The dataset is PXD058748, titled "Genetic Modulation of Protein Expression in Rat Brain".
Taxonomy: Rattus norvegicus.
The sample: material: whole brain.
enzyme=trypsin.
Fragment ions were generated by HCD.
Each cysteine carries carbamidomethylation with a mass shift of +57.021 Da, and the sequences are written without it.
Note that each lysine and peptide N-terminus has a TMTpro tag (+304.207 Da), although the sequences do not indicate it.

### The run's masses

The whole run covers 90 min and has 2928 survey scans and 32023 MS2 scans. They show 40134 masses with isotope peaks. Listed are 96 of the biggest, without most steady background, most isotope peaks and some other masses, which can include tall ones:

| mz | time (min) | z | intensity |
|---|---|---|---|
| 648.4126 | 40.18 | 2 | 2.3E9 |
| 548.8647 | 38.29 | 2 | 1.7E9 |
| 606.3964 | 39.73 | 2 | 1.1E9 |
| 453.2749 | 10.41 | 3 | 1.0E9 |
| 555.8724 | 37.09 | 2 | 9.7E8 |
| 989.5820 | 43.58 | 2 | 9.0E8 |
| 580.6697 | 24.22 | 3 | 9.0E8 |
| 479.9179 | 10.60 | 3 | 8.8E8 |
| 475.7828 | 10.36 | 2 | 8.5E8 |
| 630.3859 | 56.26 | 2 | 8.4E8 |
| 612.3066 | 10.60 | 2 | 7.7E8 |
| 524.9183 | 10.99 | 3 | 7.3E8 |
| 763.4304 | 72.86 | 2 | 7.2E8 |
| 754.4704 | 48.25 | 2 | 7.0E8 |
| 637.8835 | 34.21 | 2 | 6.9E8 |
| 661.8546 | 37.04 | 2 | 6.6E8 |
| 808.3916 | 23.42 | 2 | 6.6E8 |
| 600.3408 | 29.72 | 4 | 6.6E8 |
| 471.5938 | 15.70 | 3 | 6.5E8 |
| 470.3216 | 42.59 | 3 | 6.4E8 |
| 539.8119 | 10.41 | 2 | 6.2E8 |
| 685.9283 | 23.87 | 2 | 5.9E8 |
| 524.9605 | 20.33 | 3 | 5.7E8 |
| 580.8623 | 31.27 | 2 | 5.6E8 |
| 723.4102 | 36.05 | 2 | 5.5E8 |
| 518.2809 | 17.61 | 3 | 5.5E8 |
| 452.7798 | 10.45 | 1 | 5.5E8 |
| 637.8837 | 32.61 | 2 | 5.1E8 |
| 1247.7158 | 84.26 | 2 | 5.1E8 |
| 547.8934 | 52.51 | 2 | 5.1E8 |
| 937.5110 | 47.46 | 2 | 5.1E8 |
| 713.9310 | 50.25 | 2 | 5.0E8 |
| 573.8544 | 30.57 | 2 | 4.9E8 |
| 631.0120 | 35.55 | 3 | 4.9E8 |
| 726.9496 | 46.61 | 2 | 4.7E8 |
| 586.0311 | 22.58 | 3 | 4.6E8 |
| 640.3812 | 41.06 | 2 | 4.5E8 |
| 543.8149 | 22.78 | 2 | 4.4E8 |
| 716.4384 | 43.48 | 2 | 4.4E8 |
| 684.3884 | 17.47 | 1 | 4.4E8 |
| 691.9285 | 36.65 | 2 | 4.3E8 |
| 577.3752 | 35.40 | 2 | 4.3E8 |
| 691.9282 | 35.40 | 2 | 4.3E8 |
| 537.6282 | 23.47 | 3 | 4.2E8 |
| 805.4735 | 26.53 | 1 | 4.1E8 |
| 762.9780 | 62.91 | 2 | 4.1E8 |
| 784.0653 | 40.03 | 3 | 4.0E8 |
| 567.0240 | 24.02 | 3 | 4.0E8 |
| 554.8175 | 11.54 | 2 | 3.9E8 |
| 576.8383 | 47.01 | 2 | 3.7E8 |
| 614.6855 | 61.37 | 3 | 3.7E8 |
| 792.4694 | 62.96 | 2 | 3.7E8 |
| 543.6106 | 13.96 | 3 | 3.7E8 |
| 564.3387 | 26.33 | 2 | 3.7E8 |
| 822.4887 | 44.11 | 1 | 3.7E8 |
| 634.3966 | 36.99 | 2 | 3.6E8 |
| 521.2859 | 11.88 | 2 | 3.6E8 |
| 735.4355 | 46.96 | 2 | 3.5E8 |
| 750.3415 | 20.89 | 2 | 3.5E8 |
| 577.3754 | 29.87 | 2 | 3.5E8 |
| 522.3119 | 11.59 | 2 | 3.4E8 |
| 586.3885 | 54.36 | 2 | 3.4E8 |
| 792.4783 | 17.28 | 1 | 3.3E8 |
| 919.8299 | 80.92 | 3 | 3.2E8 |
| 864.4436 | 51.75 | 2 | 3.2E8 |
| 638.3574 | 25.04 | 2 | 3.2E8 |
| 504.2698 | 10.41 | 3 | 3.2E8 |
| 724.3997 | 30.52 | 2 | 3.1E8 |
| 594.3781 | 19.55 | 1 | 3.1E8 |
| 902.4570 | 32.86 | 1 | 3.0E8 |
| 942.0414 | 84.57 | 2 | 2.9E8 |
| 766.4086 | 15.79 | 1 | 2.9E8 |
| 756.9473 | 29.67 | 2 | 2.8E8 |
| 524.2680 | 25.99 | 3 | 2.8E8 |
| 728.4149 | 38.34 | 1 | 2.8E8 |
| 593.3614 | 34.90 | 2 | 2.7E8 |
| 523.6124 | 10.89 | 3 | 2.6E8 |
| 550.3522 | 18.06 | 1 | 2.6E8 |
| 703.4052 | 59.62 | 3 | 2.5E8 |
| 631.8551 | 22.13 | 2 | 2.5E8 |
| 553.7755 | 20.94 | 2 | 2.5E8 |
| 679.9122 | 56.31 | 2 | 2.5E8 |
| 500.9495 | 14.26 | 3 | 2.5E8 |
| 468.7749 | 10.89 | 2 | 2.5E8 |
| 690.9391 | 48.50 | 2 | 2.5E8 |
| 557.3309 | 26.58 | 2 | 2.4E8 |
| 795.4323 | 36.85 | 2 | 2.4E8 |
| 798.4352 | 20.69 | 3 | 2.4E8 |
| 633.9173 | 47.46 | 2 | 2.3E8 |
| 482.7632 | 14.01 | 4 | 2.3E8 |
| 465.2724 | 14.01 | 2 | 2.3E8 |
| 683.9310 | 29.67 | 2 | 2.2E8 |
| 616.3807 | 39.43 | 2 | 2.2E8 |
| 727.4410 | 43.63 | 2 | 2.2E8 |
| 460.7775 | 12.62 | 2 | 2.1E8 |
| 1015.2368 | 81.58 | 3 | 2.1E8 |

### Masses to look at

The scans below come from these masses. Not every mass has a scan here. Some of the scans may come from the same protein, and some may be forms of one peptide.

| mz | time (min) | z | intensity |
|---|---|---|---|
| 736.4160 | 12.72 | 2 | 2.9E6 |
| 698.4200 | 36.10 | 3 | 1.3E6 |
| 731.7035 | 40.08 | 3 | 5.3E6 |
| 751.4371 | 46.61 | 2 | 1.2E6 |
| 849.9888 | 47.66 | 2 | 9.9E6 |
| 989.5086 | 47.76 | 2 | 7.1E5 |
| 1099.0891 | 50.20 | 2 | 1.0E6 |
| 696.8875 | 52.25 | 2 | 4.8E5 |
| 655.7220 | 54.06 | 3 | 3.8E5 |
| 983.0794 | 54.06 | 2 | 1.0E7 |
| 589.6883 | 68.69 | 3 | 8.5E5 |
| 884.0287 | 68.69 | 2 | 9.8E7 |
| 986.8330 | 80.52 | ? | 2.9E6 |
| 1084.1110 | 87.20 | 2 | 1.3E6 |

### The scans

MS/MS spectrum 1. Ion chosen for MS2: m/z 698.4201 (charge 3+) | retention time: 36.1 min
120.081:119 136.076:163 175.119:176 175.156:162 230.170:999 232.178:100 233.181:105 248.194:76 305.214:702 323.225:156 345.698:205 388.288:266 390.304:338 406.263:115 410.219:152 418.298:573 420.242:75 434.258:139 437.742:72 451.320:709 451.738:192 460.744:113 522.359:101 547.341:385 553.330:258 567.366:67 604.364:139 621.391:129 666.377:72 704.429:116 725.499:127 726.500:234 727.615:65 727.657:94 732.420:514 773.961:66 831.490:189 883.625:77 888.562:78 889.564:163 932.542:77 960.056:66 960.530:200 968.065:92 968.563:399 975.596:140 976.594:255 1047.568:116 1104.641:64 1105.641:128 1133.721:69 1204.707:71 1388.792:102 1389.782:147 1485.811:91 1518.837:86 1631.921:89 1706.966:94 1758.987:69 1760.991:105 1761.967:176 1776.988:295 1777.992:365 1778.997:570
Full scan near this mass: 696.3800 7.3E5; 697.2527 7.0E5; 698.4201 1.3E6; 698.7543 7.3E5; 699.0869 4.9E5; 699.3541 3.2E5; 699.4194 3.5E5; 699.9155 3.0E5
Assigned peaks: y1 451.320, y2 883.625, y4 1133.721, y4^2+ 567.366, y8^2+ 773.961, b1 418.298, b2 547.341, b3 604.364, b4 732.420, b5 831.490, b6 960.530, b7 1047.568, a1 390.304, a4 704.429, a6 932.542, immonium Y 136.076, tag ion 305.214
Ranked matches:
* LEGQVESYKK - 99%

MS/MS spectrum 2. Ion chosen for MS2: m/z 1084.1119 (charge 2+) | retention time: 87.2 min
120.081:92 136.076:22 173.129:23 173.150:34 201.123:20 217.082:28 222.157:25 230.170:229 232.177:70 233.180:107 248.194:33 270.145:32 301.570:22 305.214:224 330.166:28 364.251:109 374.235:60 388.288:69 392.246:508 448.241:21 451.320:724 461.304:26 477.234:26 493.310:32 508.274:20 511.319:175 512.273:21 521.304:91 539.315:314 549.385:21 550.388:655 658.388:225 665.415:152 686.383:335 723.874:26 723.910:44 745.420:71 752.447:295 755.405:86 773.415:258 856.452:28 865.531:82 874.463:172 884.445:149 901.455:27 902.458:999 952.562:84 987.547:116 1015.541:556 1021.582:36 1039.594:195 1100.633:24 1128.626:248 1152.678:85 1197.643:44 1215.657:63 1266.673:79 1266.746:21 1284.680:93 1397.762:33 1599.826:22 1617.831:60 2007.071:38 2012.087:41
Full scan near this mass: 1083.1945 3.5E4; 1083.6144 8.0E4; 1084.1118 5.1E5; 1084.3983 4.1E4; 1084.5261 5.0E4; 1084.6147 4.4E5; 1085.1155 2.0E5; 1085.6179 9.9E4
Assigned peaks: y1 451.320, y2 550.388, y3 665.415, y4 752.447, y5 865.531, y6 952.562, y7 1039.594, y8 1152.678, b1 392.246, b2 539.315, b3 686.383, b4 773.415, b5 902.458, b6 1015.541, b7 1128.626, b8 1215.657, b12 1617.831, y7-H2O 1021.582, b2-H2O 521.304, b4-H2O 755.405, b5-H2O 884.445, b8-H2O 1197.643, b9-H2O 1284.680, b10-H2O 1397.762, b12-H2O 1599.826, a1 364.251, a2 511.319, a3 658.388, a4 745.420, a5 874.463, a6 987.547, a7 1100.633, int(IS-CO) 173.129, int(IS) 201.123, int(SE) 217.082, int(SEI) 330.166, int(FSEI) 477.234, immonium F 120.081, tag ion 305.214
Ranked matches:
* SFFSEIISSISDVK - 99%

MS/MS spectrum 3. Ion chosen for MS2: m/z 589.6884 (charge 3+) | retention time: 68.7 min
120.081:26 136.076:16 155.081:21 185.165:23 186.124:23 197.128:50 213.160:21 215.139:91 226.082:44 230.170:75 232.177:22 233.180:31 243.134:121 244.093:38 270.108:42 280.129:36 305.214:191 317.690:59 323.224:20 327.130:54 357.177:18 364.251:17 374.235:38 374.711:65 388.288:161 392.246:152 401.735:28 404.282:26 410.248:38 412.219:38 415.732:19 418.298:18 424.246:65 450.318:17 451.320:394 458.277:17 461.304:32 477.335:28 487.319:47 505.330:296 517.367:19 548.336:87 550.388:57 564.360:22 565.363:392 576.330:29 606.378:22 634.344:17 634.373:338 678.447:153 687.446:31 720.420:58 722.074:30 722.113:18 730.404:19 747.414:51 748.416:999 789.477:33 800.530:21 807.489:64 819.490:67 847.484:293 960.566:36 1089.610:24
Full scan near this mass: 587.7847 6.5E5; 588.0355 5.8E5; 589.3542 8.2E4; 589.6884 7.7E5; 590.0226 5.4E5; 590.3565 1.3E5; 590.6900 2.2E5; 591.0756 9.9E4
Assigned peaks: y1 451.320, y2 565.363, y3 678.447, y4 807.489, b1 392.246, b2 505.330, b3 634.373, b4 748.416, b5 847.484, b6 960.566, b7 1089.610, y2-NH3 548.336, y4-H2O 789.477, b2-H2O 487.319, b4-H2O 730.404, a1 364.251, a2 477.335, a3 606.378, a4 720.420, a5 819.490, int(VL-CO) 185.165, int(VL) 213.160, int(LE-CO) 215.139, int(EN-H2O) 226.082, int(LE) 243.134, int(EN) 244.093, int(LEN) 357.177, tag ion 305.214
Ranked matches:
* SLENVLEINK - 99%

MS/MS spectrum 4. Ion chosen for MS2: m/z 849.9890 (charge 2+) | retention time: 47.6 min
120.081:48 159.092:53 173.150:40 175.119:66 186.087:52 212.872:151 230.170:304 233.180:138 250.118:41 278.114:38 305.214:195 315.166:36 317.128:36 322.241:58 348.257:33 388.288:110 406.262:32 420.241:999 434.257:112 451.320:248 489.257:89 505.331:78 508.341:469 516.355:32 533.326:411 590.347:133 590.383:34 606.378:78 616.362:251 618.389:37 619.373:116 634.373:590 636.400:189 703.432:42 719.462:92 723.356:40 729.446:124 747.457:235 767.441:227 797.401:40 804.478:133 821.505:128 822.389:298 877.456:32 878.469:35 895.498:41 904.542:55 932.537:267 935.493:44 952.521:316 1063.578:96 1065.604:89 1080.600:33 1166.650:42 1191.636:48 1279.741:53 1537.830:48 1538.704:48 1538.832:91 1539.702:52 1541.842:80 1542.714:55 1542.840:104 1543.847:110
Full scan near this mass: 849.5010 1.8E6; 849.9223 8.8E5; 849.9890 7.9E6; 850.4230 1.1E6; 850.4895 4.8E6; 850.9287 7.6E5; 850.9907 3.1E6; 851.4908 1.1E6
Assigned peaks: y1 451.320, y2 508.341, y3 636.400, y4 767.441, y5 895.498, y6 952.521, y7 1065.604, y8 1166.650, y9 1279.741, b1 420.241, b2 533.326, b3 634.373, b4 747.457, b5 804.478, b6 932.537, b7 1063.578, b8 1191.636, y3-H2O 618.389, y3-NH3 619.373, y5-NH3 878.469, y6-NH3 935.493, b3-H2O 616.362, b4-H2O 729.446, a2 505.331, a3 606.378, a4 719.462, a6 904.542, int(GQ) 186.087, int(GQM) 317.128, tag ion 305.214
Ranked matches:
* DLTIGQMQGK - 99%

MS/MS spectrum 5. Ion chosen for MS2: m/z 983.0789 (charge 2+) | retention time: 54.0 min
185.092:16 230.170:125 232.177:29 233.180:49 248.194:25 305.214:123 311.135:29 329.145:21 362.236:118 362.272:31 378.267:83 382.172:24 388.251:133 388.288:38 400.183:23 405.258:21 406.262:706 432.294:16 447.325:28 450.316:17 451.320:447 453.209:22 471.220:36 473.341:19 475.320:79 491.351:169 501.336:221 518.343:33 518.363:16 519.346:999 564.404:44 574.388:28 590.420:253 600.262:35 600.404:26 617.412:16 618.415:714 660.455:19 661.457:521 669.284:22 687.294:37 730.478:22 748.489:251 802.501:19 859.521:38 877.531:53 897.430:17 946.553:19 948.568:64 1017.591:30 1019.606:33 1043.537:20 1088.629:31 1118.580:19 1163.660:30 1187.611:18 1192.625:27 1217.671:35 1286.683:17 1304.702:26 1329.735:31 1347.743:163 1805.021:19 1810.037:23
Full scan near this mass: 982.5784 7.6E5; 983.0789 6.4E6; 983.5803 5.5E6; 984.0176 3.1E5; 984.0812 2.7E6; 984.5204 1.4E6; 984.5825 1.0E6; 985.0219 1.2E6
Assigned peaks: y1 451.320, y2 564.404, y3 661.457, y4 748.489, y5 877.531, y6 948.568, y7 1019.606, y9 1163.660, y11 1347.743, b1 406.262, b2 519.346, b3 618.415, b5 802.501, b6 859.521, b7 946.553, b8 1017.591, b9 1088.629, b10 1217.671, b11 1304.702, y4-H2O 730.478, y11-H2O 1329.735, b2-H2O 501.336, b3-H2O 600.404, b11-H2O 1286.683, a1 378.267, a2 491.351, a3 590.420, int(PS) 185.092, int(PSGS) 329.145, int(PSGSA) 400.183, int(PSGSAA) 471.220, tag ion 305.214
Ranked matches:
* TLVPSGSAAESPLK - 99%

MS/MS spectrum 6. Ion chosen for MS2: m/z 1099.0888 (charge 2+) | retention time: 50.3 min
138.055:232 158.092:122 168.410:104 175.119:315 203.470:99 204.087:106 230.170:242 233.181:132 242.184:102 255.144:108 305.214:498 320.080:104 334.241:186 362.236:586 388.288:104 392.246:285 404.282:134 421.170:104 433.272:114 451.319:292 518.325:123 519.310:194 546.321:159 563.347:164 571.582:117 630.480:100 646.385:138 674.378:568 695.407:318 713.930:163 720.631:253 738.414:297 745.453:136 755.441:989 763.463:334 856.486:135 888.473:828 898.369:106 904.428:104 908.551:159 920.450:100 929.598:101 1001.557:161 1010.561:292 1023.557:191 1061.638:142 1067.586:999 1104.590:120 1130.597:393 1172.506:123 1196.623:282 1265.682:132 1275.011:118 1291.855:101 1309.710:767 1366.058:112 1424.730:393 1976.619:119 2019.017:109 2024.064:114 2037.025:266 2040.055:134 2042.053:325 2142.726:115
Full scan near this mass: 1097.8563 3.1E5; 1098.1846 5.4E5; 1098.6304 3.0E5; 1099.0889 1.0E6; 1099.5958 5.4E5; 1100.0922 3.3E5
Assigned peaks: y1 175.119, y7 755.441, y8 856.486, y10 1010.561, y11 1067.586, y12 1196.623, y13 1309.710, y14 1424.730, b1 362.236, b3 546.321, b4 674.378, b6 888.473, b7 1001.557, b8 1130.597, y1-NH3 158.092, y7-NH3 738.414, a1 334.241, a3 518.325, a4 646.385, tag ion 305.214
Ranked matches:
* GPSQVDLEGPGTPPTTLAR - 98%

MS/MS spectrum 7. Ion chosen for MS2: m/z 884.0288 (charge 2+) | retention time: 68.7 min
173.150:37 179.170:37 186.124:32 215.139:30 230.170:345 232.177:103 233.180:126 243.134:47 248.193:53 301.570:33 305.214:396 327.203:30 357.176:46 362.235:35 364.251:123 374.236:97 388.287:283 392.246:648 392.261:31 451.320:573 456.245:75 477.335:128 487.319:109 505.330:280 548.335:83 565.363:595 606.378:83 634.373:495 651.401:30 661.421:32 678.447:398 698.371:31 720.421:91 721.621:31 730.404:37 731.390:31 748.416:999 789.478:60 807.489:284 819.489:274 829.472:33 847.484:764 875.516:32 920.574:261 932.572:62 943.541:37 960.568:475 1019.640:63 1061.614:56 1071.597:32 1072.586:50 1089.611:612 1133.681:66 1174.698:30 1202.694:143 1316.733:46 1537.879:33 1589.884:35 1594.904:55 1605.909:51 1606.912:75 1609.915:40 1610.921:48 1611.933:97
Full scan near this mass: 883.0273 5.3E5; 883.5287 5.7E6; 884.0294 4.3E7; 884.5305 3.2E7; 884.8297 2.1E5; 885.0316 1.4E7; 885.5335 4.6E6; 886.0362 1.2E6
The same neutral mass as scan 3, in a different charge state and at about the same time. The peaks in common include scan 3's b4, b5, b6, b7, y1, y2, y3 and y4.
Assigned peaks: y1 451.320, y2 565.363, y3 678.447, y4 807.489, y5 920.574, y6 1019.640, y7 1133.681, b1 392.246, b2 505.330, b3 634.373, b4 748.416, b5 847.484, b6 960.568, b7 1089.611, b8 1202.694, b9 1316.733, y2-NH3 548.335, y3-NH3 661.421, y4-H2O 789.478, b2-H2O 487.319, b4-H2O 730.404, b4-NH3 731.390, b5-H2O 829.472, b6-NH3 943.541, b7-H2O 1071.597, b7-NH3 1072.586, a1 364.251, a2 477.335, a3 606.378, a4 720.421, a5 819.489, a6 932.572, a7 1061.614, a8 1174.698, precursor-NH3^2+ 875.516, int(LE-CO) 215.139, int(LE) 243.134, int(NVL) 327.203, int(LEN) 357.176, int(LENV) 456.245, tag ion 305.214
Ranked matches:
* SLENVLEINK - 99%

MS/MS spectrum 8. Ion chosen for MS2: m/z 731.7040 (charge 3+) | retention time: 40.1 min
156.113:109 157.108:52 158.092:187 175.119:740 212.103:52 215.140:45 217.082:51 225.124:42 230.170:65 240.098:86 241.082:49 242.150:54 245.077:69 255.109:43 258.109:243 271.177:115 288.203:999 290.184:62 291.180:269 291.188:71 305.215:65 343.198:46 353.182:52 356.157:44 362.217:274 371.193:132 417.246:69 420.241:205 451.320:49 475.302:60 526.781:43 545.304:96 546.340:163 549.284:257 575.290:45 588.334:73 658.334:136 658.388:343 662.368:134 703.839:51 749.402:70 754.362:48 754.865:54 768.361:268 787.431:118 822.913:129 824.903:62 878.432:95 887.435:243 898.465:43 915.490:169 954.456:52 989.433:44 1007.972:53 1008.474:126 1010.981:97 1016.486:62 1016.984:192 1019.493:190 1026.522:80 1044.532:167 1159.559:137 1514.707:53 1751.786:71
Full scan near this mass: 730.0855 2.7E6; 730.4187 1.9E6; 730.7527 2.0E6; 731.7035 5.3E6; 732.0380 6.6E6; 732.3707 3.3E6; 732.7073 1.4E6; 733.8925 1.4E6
Assigned peaks: y1 175.119, y2 288.203, y3 417.246, y4 545.304, y5 658.388, y6 787.431, y7 915.490, y8 1044.532, y9 1159.559, y10^2+ 658.334, y13^2+ 822.913, y14^2+ 887.435, b1 420.241, b2 549.284, b3 662.368, b4 749.402, b7^2+ 575.290, b9^2+ 703.839, b10^2+ 768.361, b11^2+ 824.903, y1-H2O 157.108, y1-NH3 158.092, y2-NH3 271.177, y7-NH3 898.465, y8-H2O 1026.522, y12-NH3 1514.707, int(SE) 217.082, int(EQ-H2O) 240.098, int(LQ) 242.150, int(DE) 245.077, int(EQ) 258.109, int(QEL-H2O) 353.182, int(QEL) 371.193, tag ion 305.215
Ranked matches:
* DELSERDEQELQEIR - 99%

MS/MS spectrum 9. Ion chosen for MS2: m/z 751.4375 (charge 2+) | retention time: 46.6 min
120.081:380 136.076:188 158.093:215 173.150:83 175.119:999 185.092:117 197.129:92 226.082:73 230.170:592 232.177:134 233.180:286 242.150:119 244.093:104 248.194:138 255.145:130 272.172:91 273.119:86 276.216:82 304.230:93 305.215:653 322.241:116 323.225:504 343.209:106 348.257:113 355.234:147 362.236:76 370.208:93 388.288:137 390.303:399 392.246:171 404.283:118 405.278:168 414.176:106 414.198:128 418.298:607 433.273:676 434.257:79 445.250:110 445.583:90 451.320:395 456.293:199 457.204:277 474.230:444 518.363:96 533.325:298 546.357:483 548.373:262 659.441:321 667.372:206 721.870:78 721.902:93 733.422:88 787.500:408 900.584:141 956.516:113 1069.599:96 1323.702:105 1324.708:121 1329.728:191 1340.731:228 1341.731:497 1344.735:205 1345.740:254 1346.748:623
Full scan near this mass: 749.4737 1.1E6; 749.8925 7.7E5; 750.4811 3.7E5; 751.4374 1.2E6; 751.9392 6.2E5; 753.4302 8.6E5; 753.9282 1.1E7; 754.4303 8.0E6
Assigned peaks: y1 175.119, y4 474.230, y8 956.516, y9 1069.599, b1 433.273, b2 546.357, b3 659.441, b4 787.500, b5 900.584, y1-NH3 158.093, y2-NH3 273.119, y4-NH3 457.204, a1 405.278, a2 518.363, int(LLQ) 355.234, int(QLQ) 370.208, tag ion 305.215
Ranked matches:
* QLLQLQPSDR - 99%

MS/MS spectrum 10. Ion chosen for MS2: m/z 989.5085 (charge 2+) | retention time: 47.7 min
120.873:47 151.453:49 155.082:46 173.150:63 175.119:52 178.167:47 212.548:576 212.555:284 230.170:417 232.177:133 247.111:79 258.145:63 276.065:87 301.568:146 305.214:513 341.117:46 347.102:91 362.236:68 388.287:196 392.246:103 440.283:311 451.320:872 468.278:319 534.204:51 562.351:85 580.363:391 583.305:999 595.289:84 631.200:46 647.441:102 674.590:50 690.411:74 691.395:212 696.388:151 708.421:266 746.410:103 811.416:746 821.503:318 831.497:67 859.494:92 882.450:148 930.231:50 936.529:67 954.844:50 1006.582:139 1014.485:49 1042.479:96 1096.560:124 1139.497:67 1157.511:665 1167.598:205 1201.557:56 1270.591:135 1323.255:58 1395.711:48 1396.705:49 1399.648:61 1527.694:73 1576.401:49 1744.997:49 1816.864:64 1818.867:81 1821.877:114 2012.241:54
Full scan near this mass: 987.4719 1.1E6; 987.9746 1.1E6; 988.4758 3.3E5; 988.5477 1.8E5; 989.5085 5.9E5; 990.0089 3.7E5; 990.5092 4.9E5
Assigned peaks: y1 451.320, y2 580.363, y3 708.421, y4 821.503, y5 936.529, y6 1096.560, y7 1167.598, y9 1395.711, b1 468.278, b2 583.305, b3 696.388, b4 811.416, b5 882.450, b6 1042.479, b7 1157.511, b8 1270.591, b10 1527.694, y2-H2O 562.351, y3-H2O 690.411, y3-NH3 691.395, b7-H2O 1139.497, a1 440.283, a6 1014.485, int(CD) 276.065, int(DAC) 347.102, tag ion 305.214, y9 isotope 1396.705
Ranked matches:
* YDLDACDIQEK - 99%

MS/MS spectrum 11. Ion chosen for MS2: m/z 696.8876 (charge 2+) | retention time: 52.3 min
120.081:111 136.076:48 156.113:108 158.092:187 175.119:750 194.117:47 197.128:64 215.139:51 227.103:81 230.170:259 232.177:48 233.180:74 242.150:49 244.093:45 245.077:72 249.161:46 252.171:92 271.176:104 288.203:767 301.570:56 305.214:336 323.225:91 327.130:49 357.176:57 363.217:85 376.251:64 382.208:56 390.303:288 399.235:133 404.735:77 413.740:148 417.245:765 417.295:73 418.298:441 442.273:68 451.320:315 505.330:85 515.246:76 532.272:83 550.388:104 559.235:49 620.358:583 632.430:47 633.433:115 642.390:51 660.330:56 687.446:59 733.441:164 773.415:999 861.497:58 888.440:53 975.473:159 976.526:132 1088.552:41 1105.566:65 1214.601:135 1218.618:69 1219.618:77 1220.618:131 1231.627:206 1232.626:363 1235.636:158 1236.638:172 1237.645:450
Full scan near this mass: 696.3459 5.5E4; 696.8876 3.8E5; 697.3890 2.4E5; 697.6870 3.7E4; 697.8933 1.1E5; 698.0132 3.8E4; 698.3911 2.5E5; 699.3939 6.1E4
Assigned peaks: y1 175.119, y2 288.203, y3 417.245, y4 532.272, y5 660.330, y6 773.415, y7 888.440, y8 975.473, b1 418.298, b2 505.330, b3 620.358, b4 733.441, b5 861.497, b6 976.526, b7 1105.566, y1-NH3 158.092, y2-NH3 271.176, y3-H2O 399.235, y4-NH3 515.246, b7-NH3 1088.552, a1 390.303, int(LQ) 242.150, int(QD) 244.093, int(DE) 245.077, int(DLQ) 357.176, tag ion 305.214
Ranked matches:
* ISDLQDELR - 99%

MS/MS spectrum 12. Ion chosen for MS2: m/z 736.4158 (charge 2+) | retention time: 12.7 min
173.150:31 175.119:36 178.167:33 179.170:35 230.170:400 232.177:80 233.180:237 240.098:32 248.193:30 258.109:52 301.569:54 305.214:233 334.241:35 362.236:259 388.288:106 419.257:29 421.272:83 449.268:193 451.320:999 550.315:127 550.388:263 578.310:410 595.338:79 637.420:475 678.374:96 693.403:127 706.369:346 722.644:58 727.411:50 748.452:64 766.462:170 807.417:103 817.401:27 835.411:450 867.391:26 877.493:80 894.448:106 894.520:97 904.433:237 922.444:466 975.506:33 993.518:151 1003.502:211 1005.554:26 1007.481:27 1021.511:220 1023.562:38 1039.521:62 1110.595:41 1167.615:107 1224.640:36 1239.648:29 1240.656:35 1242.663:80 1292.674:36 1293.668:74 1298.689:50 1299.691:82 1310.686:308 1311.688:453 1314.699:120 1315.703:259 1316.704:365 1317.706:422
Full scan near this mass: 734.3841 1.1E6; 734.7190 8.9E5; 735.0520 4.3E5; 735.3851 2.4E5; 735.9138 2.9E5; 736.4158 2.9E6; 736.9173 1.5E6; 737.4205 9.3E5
Assigned peaks: y1 451.320, y2 550.388, y3 637.420, y4 766.462, y5 894.520, y6 1023.562, y7 1110.595, b1 362.236, b2 449.268, b3 578.310, b4 706.369, b5 835.411, b6 922.444, b7 1021.511, y4-H2O 748.452, y5-NH3 877.493, y6-H2O 1005.554, b5-H2O 817.401, b6-H2O 904.433, b7-H2O 1003.502, a1 334.241, a2 421.272, a3 550.315, a4 678.374, a5 807.417, a6 894.448, a7 993.518, precursor-H2O^2+ 727.411, int(EQ-H2O) 240.098, int(EQ) 258.109, tag ion 305.214
Ranked matches:
* GSEQESVK - 99%

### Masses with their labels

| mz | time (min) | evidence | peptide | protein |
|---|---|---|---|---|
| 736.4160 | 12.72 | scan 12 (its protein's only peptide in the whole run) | GSEQESVK | Prkaca (rests on one peptide) |
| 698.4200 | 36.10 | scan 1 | LEGQVESYKK | Hook3 |
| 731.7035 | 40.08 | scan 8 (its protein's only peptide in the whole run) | DELSERDEQELQEIR | Dstyk (rests on one peptide) |
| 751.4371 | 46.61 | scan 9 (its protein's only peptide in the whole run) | QLLQLQPSDR | Phlpp1 (rests on one peptide) |
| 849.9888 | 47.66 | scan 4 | DLTIGQMQGK | Ppme1 |
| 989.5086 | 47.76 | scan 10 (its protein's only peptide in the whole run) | YDLDACDIQEK | Gak (rests on one peptide) |
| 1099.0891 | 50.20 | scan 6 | GPSQVDLEGPGTPPTTLAR | Pitpnm1 |
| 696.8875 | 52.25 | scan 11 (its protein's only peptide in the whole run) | ISDLQDELR | Fam184a (rests on one peptide) |
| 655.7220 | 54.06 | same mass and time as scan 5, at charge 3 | TLVPSGSAAESPLK | Cracdl |
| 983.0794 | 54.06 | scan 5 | TLVPSGSAAESPLK | Cracdl |
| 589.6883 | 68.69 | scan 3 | SLENVLEINK | Dlg4 |
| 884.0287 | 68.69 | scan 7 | SLENVLEINK | Dlg4 |
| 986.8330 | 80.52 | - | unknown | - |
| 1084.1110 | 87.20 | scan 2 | SFFSEIISSISDVK | Ppp2r2a (or a close relative) |